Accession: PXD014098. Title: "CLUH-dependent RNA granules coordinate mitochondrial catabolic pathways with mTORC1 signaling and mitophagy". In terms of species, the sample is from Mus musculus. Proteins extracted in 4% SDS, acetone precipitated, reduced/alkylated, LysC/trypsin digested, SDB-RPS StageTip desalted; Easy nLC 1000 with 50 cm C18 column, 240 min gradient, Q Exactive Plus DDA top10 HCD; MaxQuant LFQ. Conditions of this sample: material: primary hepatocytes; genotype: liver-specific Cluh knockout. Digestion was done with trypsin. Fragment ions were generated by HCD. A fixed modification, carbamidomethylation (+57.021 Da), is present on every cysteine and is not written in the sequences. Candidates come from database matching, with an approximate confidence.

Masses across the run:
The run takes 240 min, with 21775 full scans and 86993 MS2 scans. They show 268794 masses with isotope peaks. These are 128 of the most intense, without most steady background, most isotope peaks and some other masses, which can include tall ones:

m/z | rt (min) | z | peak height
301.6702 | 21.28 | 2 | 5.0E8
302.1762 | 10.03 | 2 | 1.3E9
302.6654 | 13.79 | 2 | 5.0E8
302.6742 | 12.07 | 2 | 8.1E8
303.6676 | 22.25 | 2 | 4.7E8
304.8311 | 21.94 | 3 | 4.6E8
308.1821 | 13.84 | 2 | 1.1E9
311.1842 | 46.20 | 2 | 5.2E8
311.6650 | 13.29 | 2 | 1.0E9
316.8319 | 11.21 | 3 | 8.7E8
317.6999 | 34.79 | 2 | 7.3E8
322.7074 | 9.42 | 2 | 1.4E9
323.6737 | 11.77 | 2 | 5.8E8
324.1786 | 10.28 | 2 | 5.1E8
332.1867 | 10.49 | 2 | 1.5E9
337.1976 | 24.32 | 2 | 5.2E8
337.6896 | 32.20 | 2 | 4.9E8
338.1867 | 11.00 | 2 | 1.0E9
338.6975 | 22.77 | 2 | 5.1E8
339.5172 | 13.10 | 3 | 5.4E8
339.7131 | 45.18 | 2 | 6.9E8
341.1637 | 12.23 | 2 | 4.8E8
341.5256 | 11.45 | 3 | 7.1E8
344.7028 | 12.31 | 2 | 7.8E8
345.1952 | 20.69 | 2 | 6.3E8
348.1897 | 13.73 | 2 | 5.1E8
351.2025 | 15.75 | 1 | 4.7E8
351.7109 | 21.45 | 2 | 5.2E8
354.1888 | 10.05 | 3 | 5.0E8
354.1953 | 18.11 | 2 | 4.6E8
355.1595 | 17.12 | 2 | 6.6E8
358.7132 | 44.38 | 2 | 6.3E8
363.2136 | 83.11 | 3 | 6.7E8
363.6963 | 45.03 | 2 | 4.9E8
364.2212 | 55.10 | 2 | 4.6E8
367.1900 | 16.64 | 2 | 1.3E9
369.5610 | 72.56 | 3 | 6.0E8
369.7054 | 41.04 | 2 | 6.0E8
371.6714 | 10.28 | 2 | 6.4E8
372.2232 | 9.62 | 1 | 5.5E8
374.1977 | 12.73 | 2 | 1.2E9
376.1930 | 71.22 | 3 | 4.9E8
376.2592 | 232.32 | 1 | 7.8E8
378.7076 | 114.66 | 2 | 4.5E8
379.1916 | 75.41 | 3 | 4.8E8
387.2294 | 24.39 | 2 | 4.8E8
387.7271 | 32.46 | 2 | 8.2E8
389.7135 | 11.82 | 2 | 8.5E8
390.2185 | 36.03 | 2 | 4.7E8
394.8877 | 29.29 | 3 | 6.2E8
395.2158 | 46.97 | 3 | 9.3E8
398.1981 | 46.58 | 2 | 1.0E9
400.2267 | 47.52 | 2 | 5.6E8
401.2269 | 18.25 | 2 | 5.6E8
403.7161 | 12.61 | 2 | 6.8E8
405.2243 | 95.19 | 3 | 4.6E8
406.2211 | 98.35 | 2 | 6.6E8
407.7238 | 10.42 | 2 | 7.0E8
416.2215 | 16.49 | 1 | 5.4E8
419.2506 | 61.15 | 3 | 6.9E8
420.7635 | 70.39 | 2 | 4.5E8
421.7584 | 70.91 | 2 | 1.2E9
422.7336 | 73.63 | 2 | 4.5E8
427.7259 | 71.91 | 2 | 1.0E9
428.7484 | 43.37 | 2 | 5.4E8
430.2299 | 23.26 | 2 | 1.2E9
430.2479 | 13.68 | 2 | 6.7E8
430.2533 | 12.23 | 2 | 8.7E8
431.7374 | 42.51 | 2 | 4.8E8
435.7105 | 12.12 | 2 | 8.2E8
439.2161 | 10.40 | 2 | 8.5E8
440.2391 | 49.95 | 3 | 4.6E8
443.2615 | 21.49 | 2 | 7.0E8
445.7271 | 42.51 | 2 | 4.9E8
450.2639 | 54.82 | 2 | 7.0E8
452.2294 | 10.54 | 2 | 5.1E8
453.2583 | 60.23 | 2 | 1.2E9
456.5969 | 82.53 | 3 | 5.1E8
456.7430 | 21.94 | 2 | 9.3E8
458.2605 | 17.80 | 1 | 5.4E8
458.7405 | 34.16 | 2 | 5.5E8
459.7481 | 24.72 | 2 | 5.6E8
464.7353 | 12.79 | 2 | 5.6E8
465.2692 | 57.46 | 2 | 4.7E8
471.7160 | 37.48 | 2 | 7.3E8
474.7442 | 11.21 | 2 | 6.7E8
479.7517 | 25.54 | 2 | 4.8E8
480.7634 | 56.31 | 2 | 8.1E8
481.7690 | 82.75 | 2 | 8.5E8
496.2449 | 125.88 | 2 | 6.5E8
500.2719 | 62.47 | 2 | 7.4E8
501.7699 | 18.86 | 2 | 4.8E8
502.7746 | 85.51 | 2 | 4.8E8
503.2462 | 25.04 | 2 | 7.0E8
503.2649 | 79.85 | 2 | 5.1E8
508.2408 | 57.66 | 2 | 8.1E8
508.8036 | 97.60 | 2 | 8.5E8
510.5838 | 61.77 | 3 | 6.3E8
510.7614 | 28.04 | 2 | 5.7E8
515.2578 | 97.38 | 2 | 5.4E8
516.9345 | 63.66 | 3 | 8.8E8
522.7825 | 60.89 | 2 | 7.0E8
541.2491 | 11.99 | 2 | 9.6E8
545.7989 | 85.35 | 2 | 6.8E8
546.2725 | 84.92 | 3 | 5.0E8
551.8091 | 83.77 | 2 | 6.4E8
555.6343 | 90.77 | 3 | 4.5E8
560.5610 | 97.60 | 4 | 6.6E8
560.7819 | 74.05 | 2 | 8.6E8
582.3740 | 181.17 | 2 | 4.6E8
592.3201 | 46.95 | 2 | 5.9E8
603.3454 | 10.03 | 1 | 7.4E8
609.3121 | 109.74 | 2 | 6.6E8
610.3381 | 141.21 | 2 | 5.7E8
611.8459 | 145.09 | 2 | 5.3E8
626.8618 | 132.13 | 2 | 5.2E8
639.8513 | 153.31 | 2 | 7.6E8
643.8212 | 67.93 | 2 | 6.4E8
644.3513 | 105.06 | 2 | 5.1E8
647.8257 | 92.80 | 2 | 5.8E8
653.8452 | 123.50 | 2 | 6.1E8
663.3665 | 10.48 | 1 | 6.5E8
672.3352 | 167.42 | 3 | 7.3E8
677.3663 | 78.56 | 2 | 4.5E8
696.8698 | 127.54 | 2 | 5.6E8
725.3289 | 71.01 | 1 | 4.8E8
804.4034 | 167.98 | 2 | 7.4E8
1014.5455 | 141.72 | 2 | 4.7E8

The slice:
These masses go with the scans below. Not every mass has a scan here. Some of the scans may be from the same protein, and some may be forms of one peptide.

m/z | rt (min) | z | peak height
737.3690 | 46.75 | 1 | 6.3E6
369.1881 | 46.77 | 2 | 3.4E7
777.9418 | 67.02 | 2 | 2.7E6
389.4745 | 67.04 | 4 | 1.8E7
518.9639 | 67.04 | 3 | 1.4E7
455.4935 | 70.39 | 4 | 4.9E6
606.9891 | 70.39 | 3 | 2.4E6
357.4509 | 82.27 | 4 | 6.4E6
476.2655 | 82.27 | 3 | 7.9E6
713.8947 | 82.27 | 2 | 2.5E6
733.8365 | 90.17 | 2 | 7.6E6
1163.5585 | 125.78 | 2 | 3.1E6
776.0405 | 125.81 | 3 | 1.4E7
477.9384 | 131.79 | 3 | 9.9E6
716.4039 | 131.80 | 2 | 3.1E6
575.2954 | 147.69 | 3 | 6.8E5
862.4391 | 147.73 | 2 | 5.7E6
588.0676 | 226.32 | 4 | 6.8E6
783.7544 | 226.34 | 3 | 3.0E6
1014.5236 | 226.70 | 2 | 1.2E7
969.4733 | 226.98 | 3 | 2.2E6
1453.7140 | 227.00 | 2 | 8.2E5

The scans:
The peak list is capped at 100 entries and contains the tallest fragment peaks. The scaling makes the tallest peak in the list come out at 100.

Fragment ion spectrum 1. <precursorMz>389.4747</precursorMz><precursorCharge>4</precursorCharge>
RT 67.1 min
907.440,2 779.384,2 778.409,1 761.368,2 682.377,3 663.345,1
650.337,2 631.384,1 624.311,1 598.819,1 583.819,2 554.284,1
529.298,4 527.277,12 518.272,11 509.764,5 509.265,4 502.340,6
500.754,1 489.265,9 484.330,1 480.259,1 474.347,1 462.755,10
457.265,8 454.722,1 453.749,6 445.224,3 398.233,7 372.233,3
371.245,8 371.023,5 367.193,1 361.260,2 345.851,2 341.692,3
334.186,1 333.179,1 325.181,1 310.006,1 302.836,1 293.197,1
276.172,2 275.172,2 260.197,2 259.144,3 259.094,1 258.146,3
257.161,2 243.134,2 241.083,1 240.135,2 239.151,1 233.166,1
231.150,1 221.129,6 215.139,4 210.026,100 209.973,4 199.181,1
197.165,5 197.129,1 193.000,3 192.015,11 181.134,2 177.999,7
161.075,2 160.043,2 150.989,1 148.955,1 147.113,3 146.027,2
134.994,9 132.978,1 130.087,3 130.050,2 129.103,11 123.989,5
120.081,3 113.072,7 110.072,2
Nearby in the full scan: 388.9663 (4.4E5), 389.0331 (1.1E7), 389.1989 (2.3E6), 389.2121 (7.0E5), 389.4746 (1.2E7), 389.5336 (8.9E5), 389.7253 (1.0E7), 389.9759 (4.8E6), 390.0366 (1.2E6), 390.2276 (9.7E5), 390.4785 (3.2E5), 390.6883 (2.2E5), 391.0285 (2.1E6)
What each peak is: immonium H (110.072); immonium F (120.081); y1-H2O (129.103); y1-NH3 (130.087); y1 (147.113); y2-H2O (257.161); y2-NH3 (258.146); b2-NH3 (259.144); y2 (275.172); b2 (276.172); y5-NH3^2 (333.179); y5^2 (341.692); a3 (361.260); b3-H2O (371.245); b3-NH3 (372.233); y6^2 (398.233); y7-H2O^2 (453.749); y7^2 (462.755); a4 (474.347); b4-H2O (484.330); b4 (502.340); y8-H2O^2 (518.272); y8^2 (527.277); y9^2 (583.819); b5 (631.384); y5 (682.377)
Interpretation: KFILEEINRHQK - firm
Source protein: Cytochrome P450 2C70 (Cyp2c70, Q91W64)

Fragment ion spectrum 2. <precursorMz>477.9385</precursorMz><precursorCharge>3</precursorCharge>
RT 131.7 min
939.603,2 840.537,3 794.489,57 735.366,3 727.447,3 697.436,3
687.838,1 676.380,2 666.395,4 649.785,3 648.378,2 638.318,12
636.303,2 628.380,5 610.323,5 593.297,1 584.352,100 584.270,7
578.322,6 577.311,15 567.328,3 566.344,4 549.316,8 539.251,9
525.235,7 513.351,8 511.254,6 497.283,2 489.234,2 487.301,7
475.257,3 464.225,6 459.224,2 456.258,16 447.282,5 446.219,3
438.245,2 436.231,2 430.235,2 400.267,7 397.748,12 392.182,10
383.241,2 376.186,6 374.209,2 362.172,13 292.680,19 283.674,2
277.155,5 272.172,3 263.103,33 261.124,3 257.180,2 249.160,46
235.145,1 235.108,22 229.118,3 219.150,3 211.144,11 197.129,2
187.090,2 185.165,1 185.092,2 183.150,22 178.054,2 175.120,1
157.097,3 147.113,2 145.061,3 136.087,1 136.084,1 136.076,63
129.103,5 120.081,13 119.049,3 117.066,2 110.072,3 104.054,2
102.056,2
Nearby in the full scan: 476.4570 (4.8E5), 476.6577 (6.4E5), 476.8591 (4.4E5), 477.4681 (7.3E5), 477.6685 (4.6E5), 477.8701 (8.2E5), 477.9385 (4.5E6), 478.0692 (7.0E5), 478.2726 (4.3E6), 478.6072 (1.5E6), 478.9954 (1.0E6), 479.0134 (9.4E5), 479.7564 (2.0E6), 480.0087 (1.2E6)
What each peak is: immonium F (120.081); y1-H2O (129.103); immonium Y (136.076); y1 (147.113); int. PS-CO (157.097); int. PI-CO (183.150); int. PS (185.092); int. VP (197.129); int. PI (211.144); int. ID (229.118); int. DF-CO (235.108); y4-H2O^2 (235.145); a2 (249.160); int. DF (263.103); b2 (277.155); y5-H2O^2 (283.674); y5^2 (292.680); int. DFV (362.172); int. IDF (376.186); y3-NH3 (383.241); b3 (392.182); y7^2 (397.748); y3 (400.267); int. PSPR (438.245); y8^2 (447.282); int. DFVP (459.224); int. IDFV (475.257); y4 (487.301); a4 (511.254); b4 (539.251); y5-H2O (566.344); y5-NH3 (567.328); y5 (584.352); a5 (610.323); b5 (638.318); y6 (697.436); b6 (735.366); y7 (794.489)
Interpretation: YIDFVPIPSPRK - firm
Source protein: Cytochrome P450 2C70 (Cyp2c70, Q91W64)
Probable second peptide in the scan: RGYSLVSGGTDTHLVLVDLRPK/5 at m/z 477.47, with b4 (464.225); y4 (513.351); b5 (577.311); y5 (628.380); b6 (676.380); y6 (727.447); y7 (840.537); y8 (939.603)

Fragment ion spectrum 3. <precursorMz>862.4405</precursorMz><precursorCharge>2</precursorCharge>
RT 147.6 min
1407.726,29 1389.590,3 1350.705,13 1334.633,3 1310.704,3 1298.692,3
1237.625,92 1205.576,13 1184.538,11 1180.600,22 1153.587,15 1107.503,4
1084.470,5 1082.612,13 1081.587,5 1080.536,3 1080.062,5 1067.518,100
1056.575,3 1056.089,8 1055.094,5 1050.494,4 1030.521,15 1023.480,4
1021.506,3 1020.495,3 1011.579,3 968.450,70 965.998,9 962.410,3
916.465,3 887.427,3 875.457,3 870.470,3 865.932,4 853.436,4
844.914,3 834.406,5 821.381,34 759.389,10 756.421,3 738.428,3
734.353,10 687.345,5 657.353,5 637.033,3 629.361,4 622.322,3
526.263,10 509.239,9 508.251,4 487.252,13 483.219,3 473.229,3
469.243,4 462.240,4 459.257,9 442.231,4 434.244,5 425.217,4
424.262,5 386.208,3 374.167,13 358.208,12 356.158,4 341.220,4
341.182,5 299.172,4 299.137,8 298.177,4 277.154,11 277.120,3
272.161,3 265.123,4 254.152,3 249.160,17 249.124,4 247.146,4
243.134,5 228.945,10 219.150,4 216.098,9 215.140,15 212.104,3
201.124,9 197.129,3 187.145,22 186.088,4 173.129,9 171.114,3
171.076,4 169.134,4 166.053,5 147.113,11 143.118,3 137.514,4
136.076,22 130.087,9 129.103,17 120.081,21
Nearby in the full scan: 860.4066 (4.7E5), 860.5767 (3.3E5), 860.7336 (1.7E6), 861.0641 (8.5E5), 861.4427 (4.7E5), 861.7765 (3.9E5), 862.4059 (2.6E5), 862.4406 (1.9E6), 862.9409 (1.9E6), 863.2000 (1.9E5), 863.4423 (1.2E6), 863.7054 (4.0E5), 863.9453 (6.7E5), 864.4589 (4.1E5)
What each peak is: immonium F (120.081); y1-H2O (129.103); y1-NH3 (130.087); int. GL-CO (143.118); y1 (147.113); b2-H2O (171.076); int. GL (171.114); int. QG (186.088); int. SQ (216.098); int. VF-CO (219.150); int. VF (247.146); b3-H2O (299.137); int. QGL (299.172); int. GLGI (341.220); b4-H2O (356.158); b4 (374.167); y3 (434.244); a5 (459.257); b5-H2O (469.243); b5 (487.252); b6-H2O (526.263); a7 (629.361); b7 (657.353); y6 (734.353); b8 (756.421); y14-H2O^2 (759.389); y7 (821.381); precursor-H2O^2 (853.436); y8 (968.450); y9-NH3 (1050.494); y9 (1067.518); y10 (1180.600); y11 (1237.625); y12 (1350.705); y13 (1407.726)
Interpretation: TSQGLGIVFSNGETWK - firm
Source protein: Cytochrome P450 2C70 (Cyp2c70, Q91W64)

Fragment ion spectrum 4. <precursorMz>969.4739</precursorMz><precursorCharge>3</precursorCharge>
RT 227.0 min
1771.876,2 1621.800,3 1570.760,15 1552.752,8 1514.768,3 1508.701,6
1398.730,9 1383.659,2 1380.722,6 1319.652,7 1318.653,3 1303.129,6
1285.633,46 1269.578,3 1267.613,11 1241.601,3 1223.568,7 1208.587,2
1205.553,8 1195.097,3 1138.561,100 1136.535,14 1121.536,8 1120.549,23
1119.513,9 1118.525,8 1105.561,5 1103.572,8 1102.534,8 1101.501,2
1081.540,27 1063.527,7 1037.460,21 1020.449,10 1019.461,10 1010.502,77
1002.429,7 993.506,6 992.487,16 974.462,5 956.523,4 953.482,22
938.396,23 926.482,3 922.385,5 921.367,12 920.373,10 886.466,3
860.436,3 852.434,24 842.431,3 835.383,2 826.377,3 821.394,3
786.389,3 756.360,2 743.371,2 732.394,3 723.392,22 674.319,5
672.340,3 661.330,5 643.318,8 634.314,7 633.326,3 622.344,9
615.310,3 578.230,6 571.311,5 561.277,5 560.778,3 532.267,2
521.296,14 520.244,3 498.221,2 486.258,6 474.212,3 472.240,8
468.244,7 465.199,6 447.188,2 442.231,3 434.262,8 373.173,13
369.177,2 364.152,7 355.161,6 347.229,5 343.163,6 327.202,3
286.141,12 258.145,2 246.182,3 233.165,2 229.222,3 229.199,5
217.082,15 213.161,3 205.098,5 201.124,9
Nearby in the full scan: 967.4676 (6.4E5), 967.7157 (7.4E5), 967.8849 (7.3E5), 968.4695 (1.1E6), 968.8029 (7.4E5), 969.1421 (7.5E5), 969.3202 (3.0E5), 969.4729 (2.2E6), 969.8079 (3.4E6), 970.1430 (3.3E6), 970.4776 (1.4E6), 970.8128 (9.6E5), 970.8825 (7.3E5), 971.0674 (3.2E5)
What each peak is: int. SI (201.124); int. FG (205.098); int. LV (213.161); b2 (217.082); y2 (246.182); int. SIG (258.145); int. IGD (286.141); int. NLV (327.202); int. DNL (343.163); y3 (347.229); b3 (364.152); int. SIGD (373.173); y4 (434.262); int. DNLV (442.231); b4-H2O (447.188); b4 (465.199); y9-H2O^2 (468.244); y5 (521.296); y11-H2O^2 (532.267); y12-H2O^2 (560.778); y12-NH3^2 (561.277); b5-H2O (578.230); y6 (622.344); y13-H2O^2 (634.314); y13^2 (643.318); y7 (723.392); y17^2 (842.431); y8 (852.434); b8-NH3 (921.367); y19-H2O^2 (926.482); b8 (938.396); y9 (953.482); y10-H2O (992.487); y10 (1010.502); b9-H2O (1019.461); b9-NH3 (1020.449); b9 (1037.460); y11-H2O (1063.527); y11 (1081.540); b10-H2O (1118.525); b10-NH3 (1119.513); y12-H2O (1120.549); y12-NH3 (1121.536); b10 (1136.535); y12 (1138.561); b11-H2O (1205.553); b11 (1223.568); y13-H2O (1267.613); y13 (1285.633); b12-H2O (1318.653); y14 (1398.730); b14 (1508.701); y16-H2O (1552.752); y16 (1570.760); b15 (1621.800)
Interpretation: SEFTMDNLVVSIGDLFGAGTETTSSTVK - firm
Source protein: Cytochrome P450 2C70 (Cyp2c70, Q91W64)

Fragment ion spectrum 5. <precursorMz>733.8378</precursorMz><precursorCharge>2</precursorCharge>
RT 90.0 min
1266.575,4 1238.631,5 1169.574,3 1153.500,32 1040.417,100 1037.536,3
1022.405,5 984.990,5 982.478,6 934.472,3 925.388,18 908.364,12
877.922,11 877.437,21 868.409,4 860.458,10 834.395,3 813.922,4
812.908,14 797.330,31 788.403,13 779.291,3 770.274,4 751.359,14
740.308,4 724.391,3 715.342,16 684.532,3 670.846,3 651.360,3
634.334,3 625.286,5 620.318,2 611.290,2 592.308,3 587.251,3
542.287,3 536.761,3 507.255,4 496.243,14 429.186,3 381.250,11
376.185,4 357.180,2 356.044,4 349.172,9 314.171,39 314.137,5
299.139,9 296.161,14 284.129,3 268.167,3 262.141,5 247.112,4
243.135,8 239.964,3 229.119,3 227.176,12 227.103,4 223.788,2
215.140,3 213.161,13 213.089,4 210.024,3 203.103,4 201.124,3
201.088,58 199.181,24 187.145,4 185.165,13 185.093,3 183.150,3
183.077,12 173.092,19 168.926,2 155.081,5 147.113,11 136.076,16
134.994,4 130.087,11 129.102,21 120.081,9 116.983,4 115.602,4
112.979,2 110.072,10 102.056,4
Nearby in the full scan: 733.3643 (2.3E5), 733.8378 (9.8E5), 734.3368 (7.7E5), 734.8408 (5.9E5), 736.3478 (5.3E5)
What each peak is: a1 (102.056); immonium F (120.081); y1-H2O (129.102); y1-NH3 (130.087); y1 (147.113); a2 (173.092); b2-H2O (183.077); int. LI-CO (199.181); b2 (201.088); int. ID-CO (201.124); int. LI (227.176); int. ID (229.119); y2 (262.141); b3-H2O (296.161); b3 (314.171); y3 (349.172); int. IDQ (357.180); y4 (496.243); b5 (542.287); y5 (625.286); y6 (740.308); y7 (797.330); y8-NH3 (908.364); y8 (925.388); y9-H2O (1022.405); y9 (1040.417); y10 (1153.500); y11 (1266.575)
Interpretation: EALIDQGDEFSDK - firm
Source protein: Cytochrome P450 2C70 (Cyp2c70, Q91W64)

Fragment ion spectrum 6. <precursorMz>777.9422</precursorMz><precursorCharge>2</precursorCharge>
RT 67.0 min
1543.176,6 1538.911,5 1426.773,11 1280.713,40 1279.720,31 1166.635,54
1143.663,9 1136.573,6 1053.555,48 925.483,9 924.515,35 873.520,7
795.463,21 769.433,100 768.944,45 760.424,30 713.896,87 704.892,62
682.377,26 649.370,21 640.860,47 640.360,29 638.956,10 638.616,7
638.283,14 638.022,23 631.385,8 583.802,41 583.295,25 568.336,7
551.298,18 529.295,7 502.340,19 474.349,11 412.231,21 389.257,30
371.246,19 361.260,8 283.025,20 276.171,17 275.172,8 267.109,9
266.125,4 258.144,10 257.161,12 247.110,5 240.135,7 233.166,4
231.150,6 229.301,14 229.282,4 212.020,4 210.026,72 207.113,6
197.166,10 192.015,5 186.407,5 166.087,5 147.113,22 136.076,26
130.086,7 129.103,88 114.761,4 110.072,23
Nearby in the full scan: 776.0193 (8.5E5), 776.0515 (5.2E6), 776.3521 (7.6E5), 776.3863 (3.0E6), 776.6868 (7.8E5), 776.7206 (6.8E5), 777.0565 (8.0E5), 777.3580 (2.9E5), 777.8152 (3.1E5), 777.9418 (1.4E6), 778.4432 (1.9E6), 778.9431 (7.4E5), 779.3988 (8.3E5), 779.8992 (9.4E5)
The same neutral mass as scan 1, in a different charge state and at about the same time. The peaks in common include scan 1's b2, b4, b5, y1, y2 and y5.
What each peak is: immonium H (110.072); y1-H2O (129.103); y1-NH3 (130.086); y1 (147.113); y2-H2O (257.161); y2-NH3 (258.144); int. HQ (266.125); y2 (275.172); b2 (276.171); a3 (361.260); b3-H2O (371.246); b3 (389.257); y3 (412.231); a4 (474.349); b4 (502.340); y4-NH3 (551.298); y4 (568.336); b5 (631.385); y10^2 (640.360); b10^2 (640.860); y5 (682.377); b11^2 (704.892); y11^2 (713.896); b6 (760.424); precursor-H2O^2 (768.944); precursor-NH3^2 (769.433); y6 (795.463); b7 (873.520); y7 (924.515); y8 (1053.555); b9 (1143.663); y9 (1166.635); y10 (1279.720); b10 (1280.713); y11 (1426.773)
Interpretation: KFILEEINRHQK - firm
Source protein: Cytochrome P450 2C70 (Cyp2c70, Q91W64)

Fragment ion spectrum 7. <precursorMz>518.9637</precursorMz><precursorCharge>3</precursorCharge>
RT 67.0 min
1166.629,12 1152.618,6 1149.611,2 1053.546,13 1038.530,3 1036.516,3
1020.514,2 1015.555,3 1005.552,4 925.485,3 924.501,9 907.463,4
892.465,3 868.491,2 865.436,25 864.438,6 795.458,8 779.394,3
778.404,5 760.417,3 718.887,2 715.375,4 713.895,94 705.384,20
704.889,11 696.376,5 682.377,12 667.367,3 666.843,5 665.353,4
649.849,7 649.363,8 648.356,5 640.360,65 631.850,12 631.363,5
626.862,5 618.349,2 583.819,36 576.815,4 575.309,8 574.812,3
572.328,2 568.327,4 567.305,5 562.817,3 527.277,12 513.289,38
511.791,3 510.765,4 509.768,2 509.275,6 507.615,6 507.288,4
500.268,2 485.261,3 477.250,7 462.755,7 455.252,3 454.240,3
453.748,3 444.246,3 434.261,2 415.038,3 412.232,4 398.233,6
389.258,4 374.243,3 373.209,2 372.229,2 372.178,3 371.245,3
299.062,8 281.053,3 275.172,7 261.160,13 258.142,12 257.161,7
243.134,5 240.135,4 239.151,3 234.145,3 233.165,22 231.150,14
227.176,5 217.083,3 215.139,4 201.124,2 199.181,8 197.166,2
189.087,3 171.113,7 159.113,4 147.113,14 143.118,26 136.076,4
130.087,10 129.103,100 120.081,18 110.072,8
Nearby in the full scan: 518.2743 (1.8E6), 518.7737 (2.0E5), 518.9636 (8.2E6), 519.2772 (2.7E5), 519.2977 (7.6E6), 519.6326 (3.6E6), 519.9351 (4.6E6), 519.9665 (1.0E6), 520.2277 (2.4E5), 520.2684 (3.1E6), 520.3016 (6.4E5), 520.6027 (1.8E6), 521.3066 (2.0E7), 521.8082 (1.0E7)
The same neutral mass as scan 1, at another charge and at about the same time. Recurring here: that scan's y1, y2, y5, y6^2, y7^2, y8^2 and y9^2.
What each peak is: immonium H (110.072); immonium F (120.081); y1-H2O (129.103); y1-NH3 (130.087); y1 (147.113); int. IL-CO (199.181); int. LE-CO (215.139); int. IL (227.176); int. FI-CO (233.165); int. LE (243.134); y2-H2O (257.161); y2-NH3 (258.142); int. FI (261.160); y2 (275.172); b3-H2O (371.245); int. LEE (372.178); b3-NH3 (372.229); int. FIL (374.243); b3 (389.258); y6^2 (398.233); y3 (412.232); y7-H2O^2 (453.748); y7-NH3^2 (454.240); y7^2 (462.755); int. ILEE (485.261); precursor-NH3^3 (513.289); y8^2 (527.277); y4 (568.327); b9^2 (572.328); y9-H2O^2 (574.812); y9-NH3^2 (575.309); y9^2 (583.819); b10-H2O^2 (631.850); y10^2 (640.360); y5-NH3 (665.353); y5 (682.377); b11-NH3^2 (696.376); b11^2 (704.889); y11-NH3^2 (705.384); y11^2 (713.895); y6 (795.458); y7 (924.501); y8-NH3 (1036.516); y8 (1053.546); y9-NH3 (1149.611); y9 (1166.629)
Interpretation: KFILEEINRHQK - firm
Source protein: Cytochrome P450 2C70 (Cyp2c70, Q91W64)

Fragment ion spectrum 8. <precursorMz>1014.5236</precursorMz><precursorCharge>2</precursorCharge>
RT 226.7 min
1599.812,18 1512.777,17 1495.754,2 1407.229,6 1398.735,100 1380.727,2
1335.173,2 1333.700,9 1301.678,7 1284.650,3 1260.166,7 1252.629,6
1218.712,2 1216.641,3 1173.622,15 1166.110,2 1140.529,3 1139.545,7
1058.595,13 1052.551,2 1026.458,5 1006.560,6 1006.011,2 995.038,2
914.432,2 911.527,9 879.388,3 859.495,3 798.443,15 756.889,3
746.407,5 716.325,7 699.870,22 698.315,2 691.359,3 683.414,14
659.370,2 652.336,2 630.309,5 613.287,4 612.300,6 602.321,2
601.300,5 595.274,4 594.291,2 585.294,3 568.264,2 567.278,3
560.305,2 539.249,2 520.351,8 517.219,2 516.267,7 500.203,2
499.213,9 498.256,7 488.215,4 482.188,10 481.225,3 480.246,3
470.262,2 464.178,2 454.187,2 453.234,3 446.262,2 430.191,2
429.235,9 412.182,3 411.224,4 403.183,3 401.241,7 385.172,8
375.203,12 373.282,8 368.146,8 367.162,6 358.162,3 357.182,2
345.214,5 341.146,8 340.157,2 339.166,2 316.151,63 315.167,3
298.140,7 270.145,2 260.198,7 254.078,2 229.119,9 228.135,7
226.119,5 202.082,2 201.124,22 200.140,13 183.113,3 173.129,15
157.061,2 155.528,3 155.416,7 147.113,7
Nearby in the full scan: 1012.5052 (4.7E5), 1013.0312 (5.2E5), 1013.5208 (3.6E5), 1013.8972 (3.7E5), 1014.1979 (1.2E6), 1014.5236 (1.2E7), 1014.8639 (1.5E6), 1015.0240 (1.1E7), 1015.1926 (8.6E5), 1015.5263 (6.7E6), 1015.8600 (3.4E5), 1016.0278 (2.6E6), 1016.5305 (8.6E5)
What each peak is: y1 (147.113); a2 (173.129); b2-H2O (183.113); b2 (201.124); int. SN (202.082); int. PQ (226.119); int. LD (229.119); y2 (260.198); b3-H2O (298.140); int. LSN (315.167); b3 (316.151); int. PQD (341.146); y3 (373.282); a4 (401.241); b4-H2O (411.224); b4 (429.235); int. DLSN (430.191); int. PQDF (488.215); b5-H2O (498.256); b5 (516.267); y4 (520.351); int. FIDY (539.249); int. PQDFI (601.300); b6-H2O (612.300); b6-NH3 (613.287); b6 (630.309); y5 (683.414); y11-NH3^2 (691.359); y11^2 (699.870); int. PQDFID (716.325); y12^2 (756.889); y6 (798.443); y7 (911.527); precursor-NH3^2 (1006.011); y8 (1058.595); y9 (1173.622); y10-NH3 (1284.650); y10 (1301.678); y11-H2O (1380.727); y11 (1398.735); y12-NH3 (1495.754); y12 (1512.777); y13 (1599.812)
Interpretation: SLDLSNPQDFIDYFLIK - firm
Source protein: Cytochrome P450 2C70 (Cyp2c70, Q91W64)

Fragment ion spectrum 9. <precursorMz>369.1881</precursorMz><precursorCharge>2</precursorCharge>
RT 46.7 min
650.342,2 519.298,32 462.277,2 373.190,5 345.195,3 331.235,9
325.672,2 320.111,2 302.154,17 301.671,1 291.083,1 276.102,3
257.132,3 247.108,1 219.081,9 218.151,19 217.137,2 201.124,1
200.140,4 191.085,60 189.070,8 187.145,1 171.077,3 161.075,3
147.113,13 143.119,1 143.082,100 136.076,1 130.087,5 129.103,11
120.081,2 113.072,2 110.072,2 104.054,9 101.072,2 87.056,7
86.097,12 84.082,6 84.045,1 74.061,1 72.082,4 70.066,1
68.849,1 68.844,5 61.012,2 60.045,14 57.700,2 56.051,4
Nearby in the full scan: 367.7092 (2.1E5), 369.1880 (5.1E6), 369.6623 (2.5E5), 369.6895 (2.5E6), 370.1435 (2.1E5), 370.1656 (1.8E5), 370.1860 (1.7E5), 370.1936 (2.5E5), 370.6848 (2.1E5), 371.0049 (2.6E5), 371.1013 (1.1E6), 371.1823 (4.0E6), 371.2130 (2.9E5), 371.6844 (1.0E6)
What each peak is: a1 (60.045); immonium K-NH3 (84.082); immonium L/I (86.097); immonium M (104.054); y1-H2O (129.103); y1-NH3 (130.087); y1 (147.113); int. MG-CO (161.075); int. MG (189.070); a2 (191.085); y2-H2O (200.140); y2-NH3 (201.124); y2 (218.151); b2 (219.081); b3 (276.102); int. GML (302.154); int. MGM (320.111); y6^2 (325.672); y3 (331.235); int. GMLA (373.190); y4 (462.277); y5 (519.298); y6 (650.342)
Interpretation: SMGMLAK - firm
Source protein: Cytochrome P450 2C70 (Cyp2c70, Q91W64)

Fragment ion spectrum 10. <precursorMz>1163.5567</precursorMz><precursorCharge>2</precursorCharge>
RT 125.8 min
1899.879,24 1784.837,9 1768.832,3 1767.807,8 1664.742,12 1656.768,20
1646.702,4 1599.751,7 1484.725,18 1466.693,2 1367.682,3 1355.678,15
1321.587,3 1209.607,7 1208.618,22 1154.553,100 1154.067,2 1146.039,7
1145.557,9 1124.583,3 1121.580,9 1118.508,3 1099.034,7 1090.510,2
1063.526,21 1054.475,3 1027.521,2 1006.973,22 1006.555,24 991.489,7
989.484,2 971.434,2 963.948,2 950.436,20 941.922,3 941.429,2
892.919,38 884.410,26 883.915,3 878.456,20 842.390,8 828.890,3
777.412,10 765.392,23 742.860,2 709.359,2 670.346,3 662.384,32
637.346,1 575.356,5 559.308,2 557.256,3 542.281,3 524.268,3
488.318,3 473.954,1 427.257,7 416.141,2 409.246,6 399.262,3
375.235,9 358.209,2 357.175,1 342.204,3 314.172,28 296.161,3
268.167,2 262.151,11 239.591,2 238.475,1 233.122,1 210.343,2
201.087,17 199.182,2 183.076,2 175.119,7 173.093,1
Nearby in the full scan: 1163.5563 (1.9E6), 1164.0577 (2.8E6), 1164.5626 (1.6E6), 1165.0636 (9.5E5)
Compared with scan 5, the neutral mass is about 859.44 Da heavier. Recurring here: scan 5's b2, b3 and b5. Shifted by that mass: scan 5's y1 to 1006.555 (y9 here), y2 to 1121.580 (y10 here), y3 to 1208.618 (y11 here), y4 to 1355.678 (y12 here), y5 to 1484.725 (y13 here).
What each peak is: a2 (173.093); y1 (175.119); b2-H2O (183.076); b2 (201.087); y2 (262.151); b3-H2O (296.161); b3 (314.172); int. LID (342.204); int. IDQ (357.175); y3-NH3 (358.209); y3 (375.235); a4 (399.262); b4-H2O (409.246); int. DQGD (416.141); b4 (427.257); y4 (488.318); b5-H2O (524.268); b5 (542.281); y5 (575.356); y6 (662.384); b6 (670.346); b7-H2O (709.359); y13^2 (742.860); y7 (777.412); y15^2 (828.890); b8 (842.390); y8 (878.456); y16-H2O^2 (883.915); y16-NH3^2 (884.410); y16^2 (892.919); y17-H2O^2 (941.429); y17-NH3^2 (941.922); y17^2 (950.436); b9 (971.434); y9 (1006.555); y18^2 (1006.973); y19^2 (1063.526); y20-NH3^2 (1090.510); y20^2 (1099.034); b10 (1118.508); y10 (1121.580); precursor-H2O^2 (1154.553); y11 (1208.618); y12 (1355.678); y13-H2O (1466.693); y13 (1484.725); y14 (1599.751); b15-H2O (1646.702); y15 (1656.768); b15 (1664.742); y16-NH3 (1767.807); y16 (1784.837); y17 (1899.879)
Interpretation: EALIDQGDEFSDKTDSSLLSR - firm
Source protein: Cytochrome P450 2C70 (Cyp2c70, Q91W64)

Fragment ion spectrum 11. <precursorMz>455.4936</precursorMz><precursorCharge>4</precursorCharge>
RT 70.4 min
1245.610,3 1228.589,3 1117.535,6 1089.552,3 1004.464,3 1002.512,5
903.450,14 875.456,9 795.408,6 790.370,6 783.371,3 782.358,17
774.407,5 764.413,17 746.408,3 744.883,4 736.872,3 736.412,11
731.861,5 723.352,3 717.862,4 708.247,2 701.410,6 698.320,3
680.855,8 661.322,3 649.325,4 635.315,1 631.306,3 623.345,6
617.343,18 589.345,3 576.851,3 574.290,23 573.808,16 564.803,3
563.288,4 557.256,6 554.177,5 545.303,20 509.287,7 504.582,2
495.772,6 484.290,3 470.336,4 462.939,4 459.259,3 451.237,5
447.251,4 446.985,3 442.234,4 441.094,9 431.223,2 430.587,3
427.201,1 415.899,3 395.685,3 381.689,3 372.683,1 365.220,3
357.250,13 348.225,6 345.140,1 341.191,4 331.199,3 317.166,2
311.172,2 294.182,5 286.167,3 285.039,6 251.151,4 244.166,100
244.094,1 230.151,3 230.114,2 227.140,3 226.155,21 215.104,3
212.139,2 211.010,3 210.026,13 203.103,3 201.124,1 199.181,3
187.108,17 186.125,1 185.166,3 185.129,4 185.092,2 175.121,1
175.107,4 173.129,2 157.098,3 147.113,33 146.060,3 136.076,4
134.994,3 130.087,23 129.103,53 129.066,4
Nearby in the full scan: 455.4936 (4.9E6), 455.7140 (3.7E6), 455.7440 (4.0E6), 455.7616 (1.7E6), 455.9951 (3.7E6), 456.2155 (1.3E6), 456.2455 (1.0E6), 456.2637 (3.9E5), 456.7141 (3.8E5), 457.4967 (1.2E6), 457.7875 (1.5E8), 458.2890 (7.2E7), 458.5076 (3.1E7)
What each peak is: y1-H2O (129.103); y1-NH3 (130.087); immonium Y (136.076); y1 (147.113); b3-H2O^2 (157.098); int. TT-CO (175.107); int. TT-H2O (185.092); int. DV-CO (187.108); int. TT (203.103); b2-H2O (212.139); int. DV (215.104); y2-H2O (226.155); y2-NH3 (227.140); int. TQ (230.114); b2 (230.151); int. QD (244.094); y2 (244.166); int. HI (251.151); b3 (331.199); int. TQD (345.140); y3 (357.250); y10^3 (415.899); b4-NH3 (442.234); precursor-NH3^4 (451.237); b4 (459.259); y8^2 (509.287); b5-NH3 (557.256); y9-H2O^2 (564.803); y9^2 (573.808); b5 (574.290); y10^2 (623.345); y11^2 (680.855); b12-NH3^2 (723.352); b12^2 (731.861); y12^2 (744.883); y13^2 (795.408)
Interpretation: KTTQDVEFRGYHIPK - firm
Source protein: Cytochrome P450 2C70 (Cyp2c70, Q91W64)

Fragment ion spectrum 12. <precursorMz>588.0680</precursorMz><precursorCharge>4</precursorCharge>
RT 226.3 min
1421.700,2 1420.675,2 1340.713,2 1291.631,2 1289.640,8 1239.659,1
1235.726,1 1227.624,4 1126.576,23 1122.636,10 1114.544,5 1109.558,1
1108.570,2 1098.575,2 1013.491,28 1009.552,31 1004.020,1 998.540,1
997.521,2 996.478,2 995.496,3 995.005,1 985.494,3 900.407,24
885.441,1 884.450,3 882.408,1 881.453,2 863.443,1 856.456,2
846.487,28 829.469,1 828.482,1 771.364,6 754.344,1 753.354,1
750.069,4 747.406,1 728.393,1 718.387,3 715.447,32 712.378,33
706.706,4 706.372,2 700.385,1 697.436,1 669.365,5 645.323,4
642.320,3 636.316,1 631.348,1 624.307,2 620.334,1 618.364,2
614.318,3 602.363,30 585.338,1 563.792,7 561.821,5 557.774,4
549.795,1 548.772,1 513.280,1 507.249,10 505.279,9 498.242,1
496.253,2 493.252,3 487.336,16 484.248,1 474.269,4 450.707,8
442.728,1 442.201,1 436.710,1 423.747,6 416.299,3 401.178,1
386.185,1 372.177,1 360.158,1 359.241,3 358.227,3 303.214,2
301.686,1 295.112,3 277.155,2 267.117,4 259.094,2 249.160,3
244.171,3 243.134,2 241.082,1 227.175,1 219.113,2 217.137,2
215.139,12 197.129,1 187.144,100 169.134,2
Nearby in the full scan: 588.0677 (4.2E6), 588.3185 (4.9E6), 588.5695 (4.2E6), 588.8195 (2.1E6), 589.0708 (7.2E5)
What each peak is: a2 (187.144); b2-H2O (197.129); b2 (215.139); int. IL (227.175); int. EE-H2O (241.082); int. IE (243.134); y4^2 (244.171); int. LY-CO (249.160); int. EE (259.094); int. YM-CO (267.117); int. LY (277.155); int. YM (295.112); y5^2 (301.686); y2 (303.214); y6^2 (358.227); int. MLD (360.158); int. EEI (372.177); int. EDR (401.178); y3 (416.299); y7^2 (423.747); b8-H2O^2 (484.248); y4 (487.336); b8^2 (493.252); y8^2 (505.279); int. DRIQ (513.280); b9-H2O^2 (548.772); b9^2 (557.774); y9^2 (561.821); y5-NH3 (585.338); y5 (602.363); b10^2 (614.318); y10^2 (618.364); y16^3 (669.365); y6-H2O (697.436); y17^3 (712.378); y6 (715.447); b6 (728.393); y12^2 (747.406); y18^3 (750.069); y7-H2O (828.482); y7-NH3 (829.469); y7 (846.487); b7 (856.456); b8 (985.494); y8 (1009.552); b9 (1114.544); y9 (1122.636); b10 (1227.624); y10 (1235.726); b11 (1340.713)
Interpretation: TIEDRIQEEILYMLDALRK - firm
Source protein: Cytochrome P450 2C70 (Cyp2c70, Q91W64)

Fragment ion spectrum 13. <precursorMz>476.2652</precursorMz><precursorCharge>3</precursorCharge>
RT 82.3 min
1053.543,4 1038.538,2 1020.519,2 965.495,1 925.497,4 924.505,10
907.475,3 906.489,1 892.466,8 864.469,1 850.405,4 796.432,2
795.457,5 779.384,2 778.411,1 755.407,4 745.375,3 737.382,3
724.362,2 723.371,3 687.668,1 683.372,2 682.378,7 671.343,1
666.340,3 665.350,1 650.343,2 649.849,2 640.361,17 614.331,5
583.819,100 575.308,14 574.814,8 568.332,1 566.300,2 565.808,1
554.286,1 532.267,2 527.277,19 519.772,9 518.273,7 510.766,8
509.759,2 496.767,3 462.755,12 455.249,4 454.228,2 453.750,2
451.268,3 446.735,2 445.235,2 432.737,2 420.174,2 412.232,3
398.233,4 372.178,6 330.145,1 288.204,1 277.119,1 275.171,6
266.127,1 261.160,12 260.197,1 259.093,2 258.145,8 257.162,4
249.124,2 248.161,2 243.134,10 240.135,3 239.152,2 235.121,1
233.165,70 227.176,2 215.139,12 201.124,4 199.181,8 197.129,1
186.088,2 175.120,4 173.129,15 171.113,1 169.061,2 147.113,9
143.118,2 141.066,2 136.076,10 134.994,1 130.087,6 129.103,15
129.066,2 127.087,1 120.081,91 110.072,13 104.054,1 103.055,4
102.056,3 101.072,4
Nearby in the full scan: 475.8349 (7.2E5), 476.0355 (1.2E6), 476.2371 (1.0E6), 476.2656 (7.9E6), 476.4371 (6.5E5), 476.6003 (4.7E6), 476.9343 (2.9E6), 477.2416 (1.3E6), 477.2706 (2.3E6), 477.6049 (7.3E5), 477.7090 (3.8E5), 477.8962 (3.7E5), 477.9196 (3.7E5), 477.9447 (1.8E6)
Compared with scan 7, this peptide measures about 128.10 Da lighter. Shared peaks include scan 7's y6, y6^2, y7, y7^2, y8, y8^2, y9^2 and y10^2. Shifted by that mass: scan 7's b3 to 261.160 (b2 here).
What each peak is: immonium Q (101.072); immonium E (102.056); immonium H (110.072); immonium F (120.081); y1-H2O (129.103); y1-NH3 (130.087); y1 (147.113); int. IL-CO (199.181); int. LE-CO (215.139); int. IL (227.176); a2 (233.165); int. LE (243.134); y2-H2O (257.162); y2-NH3 (258.145); int. EE (259.093); b2 (261.160); int. HQ (266.127); y2 (275.171); int. LEE (372.178); y6^2 (398.233); y3 (412.232); y7-H2O^2 (453.750); y7^2 (462.755); y8-H2O^2 (518.273); y8^2 (527.277); y4 (568.332); y9-H2O^2 (574.814); y9-NH3^2 (575.308); y9^2 (583.819); y10^2 (640.361); y5-NH3 (665.350); y5 (682.378); y6 (795.457); y7-H2O (906.489); y7-NH3 (907.475); y7 (924.505); y8 (1053.543)
Interpretation: FILEEINRHQK - firm
Source protein: Cytochrome P450 2C70 (Cyp2c70, Q91W64)

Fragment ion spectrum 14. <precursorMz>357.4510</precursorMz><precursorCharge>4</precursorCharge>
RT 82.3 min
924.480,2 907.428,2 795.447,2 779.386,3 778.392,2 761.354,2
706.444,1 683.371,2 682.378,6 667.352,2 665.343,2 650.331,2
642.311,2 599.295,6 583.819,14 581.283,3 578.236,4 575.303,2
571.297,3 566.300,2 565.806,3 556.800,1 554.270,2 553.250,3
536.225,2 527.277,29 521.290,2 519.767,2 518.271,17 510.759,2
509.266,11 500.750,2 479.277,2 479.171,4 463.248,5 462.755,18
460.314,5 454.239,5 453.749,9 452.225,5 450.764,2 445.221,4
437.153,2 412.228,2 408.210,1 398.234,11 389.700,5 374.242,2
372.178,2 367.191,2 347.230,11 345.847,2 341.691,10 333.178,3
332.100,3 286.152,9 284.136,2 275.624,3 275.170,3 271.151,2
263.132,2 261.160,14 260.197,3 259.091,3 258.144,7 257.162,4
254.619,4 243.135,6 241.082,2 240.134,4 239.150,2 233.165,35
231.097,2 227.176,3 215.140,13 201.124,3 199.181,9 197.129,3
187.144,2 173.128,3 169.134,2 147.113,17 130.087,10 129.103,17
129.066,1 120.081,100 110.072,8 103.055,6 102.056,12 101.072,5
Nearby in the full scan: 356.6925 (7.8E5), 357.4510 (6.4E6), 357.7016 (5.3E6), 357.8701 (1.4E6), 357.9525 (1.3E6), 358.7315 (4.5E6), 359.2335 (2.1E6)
The same neutral mass as scan 13, at another charge and at about the same time. Shared peaks include scan 13's y1, y2, y3, y5, y6^2, y7^2, y8^2 and y9^2.
What each peak is: immonium Q (101.072); immonium E (102.056); immonium H (110.072); immonium F (120.081); y1-H2O (129.103); y1-NH3 (130.087); y1 (147.113); int. IL-CO (199.181); int. LE-CO (215.140); int. IL (227.176); int. EE-CO (231.097); a2 (233.165); int. EE-H2O (241.082); int. LE (243.135); y2-H2O (257.162); y2-NH3 (258.144); int. EE (259.091); b2 (261.160); int. NR (271.151); y2 (275.170); y5-NH3^2 (333.178); y5^2 (341.691); int. LEE (372.178); b3 (374.242); y6^2 (398.234); int. NRH (408.210); y3 (412.228); y7-H2O^2 (453.749); y7-NH3^2 (454.239); y7^2 (462.755); y8-H2O^2 (518.271); y8^2 (527.277); y9-NH3^2 (575.303); y9^2 (583.819); y5-NH3 (665.343); y5 (682.378)
Interpretation: FILEEINRHQK - firm
Source protein: Cytochrome P450 2C70 (Cyp2c70, Q91W64)

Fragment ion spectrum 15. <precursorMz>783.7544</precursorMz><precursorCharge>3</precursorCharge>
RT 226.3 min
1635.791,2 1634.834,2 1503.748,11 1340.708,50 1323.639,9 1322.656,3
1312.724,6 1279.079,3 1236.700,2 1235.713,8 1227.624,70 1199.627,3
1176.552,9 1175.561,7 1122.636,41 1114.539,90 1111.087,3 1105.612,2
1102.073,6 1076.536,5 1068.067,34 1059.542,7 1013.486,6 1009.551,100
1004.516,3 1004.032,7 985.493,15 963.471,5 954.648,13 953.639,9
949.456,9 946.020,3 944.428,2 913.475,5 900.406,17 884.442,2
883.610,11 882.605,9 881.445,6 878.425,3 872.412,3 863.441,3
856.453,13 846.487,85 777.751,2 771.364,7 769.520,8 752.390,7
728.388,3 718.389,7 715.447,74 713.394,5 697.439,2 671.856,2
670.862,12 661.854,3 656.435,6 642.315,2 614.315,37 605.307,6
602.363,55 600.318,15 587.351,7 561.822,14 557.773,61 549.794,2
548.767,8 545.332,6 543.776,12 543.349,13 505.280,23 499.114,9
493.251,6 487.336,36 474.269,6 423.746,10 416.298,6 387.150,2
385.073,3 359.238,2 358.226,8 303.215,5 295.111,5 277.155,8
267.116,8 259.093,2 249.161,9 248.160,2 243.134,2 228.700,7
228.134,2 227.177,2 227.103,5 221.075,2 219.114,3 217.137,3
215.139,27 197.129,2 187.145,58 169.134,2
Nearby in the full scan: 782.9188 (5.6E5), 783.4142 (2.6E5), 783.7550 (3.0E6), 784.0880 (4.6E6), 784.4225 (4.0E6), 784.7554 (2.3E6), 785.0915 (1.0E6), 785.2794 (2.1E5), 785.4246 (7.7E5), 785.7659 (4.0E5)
The same neutral mass as scan 12, in a different charge state and at about the same time. Recurring here: scan 12's y6^2, y7, y7^2, y8, y8^2, y9, y9^2 and y10.
What each peak is: a2 (187.145); b2-H2O (197.129); b2 (215.139); int. IL (227.177); int. IE (243.134); int. LY-CO (249.161); int. EE (259.093); int. YM-CO (267.116); int. LY (277.155); int. YM (295.111); y2 (303.215); y6^2 (358.226); int. QEE (387.150); y3 (416.298); y7^2 (423.746); y4 (487.336); b8^2 (493.251); y8^2 (505.280); b9-H2O^2 (548.767); b9^2 (557.773); y9^2 (561.822); y5 (602.363); b10-H2O^2 (605.307); b10^2 (614.315); b11-H2O^2 (661.854); b11^2 (670.862); y6-H2O (697.439); y6 (715.447); b6 (728.388); b12^2 (752.390); precursor-H2O^3 (777.751); y7 (846.487); b7 (856.453); y15^2 (946.020); b8 (985.493); y8 (1009.551); y17-NH3^2 (1059.542); y17^2 (1068.067); b18^2 (1102.073); y9-NH3 (1105.612); b9 (1114.539); y9 (1122.636); a10 (1199.627); b10 (1227.624); y10 (1235.713); b11 (1340.708)
Interpretation: TIEDRIQEEILYMLDALRK - firm
Source protein: Cytochrome P450 2C70 (Cyp2c70, Q91W64)

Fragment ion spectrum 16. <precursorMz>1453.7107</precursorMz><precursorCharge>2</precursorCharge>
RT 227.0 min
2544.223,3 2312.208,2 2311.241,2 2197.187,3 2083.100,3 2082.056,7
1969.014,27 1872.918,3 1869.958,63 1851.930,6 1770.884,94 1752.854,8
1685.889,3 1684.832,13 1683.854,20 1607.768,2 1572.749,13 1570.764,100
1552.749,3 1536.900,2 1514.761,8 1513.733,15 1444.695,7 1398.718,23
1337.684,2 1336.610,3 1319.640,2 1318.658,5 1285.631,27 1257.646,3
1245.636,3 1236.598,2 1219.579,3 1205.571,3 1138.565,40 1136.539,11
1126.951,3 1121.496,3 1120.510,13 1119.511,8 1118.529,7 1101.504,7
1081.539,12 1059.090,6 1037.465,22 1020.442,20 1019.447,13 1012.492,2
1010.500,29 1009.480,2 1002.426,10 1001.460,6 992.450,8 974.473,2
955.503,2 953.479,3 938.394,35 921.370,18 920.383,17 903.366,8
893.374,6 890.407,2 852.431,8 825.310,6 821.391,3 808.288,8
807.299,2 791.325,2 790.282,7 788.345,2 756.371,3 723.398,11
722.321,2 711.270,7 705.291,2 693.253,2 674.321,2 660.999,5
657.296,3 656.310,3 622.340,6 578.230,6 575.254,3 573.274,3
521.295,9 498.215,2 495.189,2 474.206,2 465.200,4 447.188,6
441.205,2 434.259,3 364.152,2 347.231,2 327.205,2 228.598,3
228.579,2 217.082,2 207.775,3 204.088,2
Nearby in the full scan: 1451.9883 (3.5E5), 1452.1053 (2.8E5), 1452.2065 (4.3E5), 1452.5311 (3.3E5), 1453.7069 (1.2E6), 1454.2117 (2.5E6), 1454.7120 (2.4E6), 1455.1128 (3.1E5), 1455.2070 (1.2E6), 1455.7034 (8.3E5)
The same neutral mass as scan 4, at another charge and at about the same time. The peaks in common include that scan's y8, y9, y10, y11, y12, y13, y14 and y16.
What each peak is: b2 (217.082); int. NLV (327.205); y3 (347.231); b3 (364.152); y4 (434.259); b4-H2O (447.188); b4 (465.200); int. MDNL (474.206); int. FTMD (495.189); y5 (521.295); b5-H2O (578.230); y6 (622.340); b6-H2O (693.253); b6 (711.270); y7 (723.398); b7-H2O (807.299); b7-NH3 (808.288); b7 (825.310); y8 (852.431); b8-H2O (920.383); b8-NH3 (921.370); b8 (938.394); y9 (953.479); y10 (1010.500); b9-H2O (1019.447); b9-NH3 (1020.442); b9 (1037.465); y11 (1081.539); b10-H2O (1118.529); b10-NH3 (1119.511); b10 (1136.539); y12 (1138.565); b11-H2O (1205.571); y13 (1285.631); b12-H2O (1318.658); b12-NH3 (1319.640); y14 (1398.718); precursor-H2O^2 (1444.695); y15 (1513.733); y16-H2O (1552.749); y16 (1570.764); y17 (1683.854); y18-H2O (1752.854); y18 (1770.884); y19-H2O (1851.930); y19 (1869.958); y20 (1969.014)
Interpretation: SEFTMDNLVVSIGDLFGAGTETTSSTVK - firm
Source protein: Cytochrome P450 2C70 (Cyp2c70, Q91W64)

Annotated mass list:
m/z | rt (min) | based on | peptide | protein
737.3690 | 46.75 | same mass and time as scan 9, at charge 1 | SMGMLAK | Cyp2c70
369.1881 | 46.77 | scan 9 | SMGMLAK | Cyp2c70
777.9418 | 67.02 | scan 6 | KFILEEINRHQK | Cyp2c70
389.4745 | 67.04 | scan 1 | KFILEEINRHQK | Cyp2c70
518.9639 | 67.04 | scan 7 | KFILEEINRHQK | Cyp2c70
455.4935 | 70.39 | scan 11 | KTTQDVEFRGYHIPK | Cyp2c70
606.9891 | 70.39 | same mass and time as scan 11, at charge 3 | KTTQDVEFRGYHIPK | Cyp2c70
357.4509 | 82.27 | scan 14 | FILEEINRHQK | Cyp2c70
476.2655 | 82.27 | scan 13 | FILEEINRHQK | Cyp2c70
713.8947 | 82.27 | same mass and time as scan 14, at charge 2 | FILEEINRHQK | Cyp2c70
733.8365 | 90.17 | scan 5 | EALIDQGDEFSDK | Cyp2c70
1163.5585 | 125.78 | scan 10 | EALIDQGDEFSDKTDSSLLSR | Cyp2c70
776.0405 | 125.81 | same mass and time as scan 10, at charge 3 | EALIDQGDEFSDKTDSSLLSR | Cyp2c70
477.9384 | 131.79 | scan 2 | YIDFVPIPSPRK | Cyp2c70
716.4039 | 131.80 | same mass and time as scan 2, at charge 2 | YIDFVPIPSPRK | Cyp2c70
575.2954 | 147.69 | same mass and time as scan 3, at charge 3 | TSQGLGIVFSNGETWK | Cyp2c70
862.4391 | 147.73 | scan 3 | TSQGLGIVFSNGETWK | Cyp2c70
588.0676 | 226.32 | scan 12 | TIEDRIQEEILYMLDALRK | Cyp2c70
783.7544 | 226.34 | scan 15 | TIEDRIQEEILYMLDALRK | Cyp2c70
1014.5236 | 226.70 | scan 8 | SLDLSNPQDFIDYFLIK | Cyp2c70
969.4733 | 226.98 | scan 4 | SEFTMDNLVVSIGDLFGAGTETTSSTVK | Cyp2c70
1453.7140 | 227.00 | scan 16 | SEFTMDNLVVSIGDLFGAGTETTSSTVK | Cyp2c70

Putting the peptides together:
- Scans 1, 2, 3, 4, 5, 6, 7, 8, 9, 10, 11, 12, 13, 14, 15 and 16: 11 peptides of Cytochrome P450 2C70 (Cyp2c70, Q91W64). These scans cover residues 53-59, 85-121, 140-158, 241-269, 279-306 and 357-382 of its 489 residues.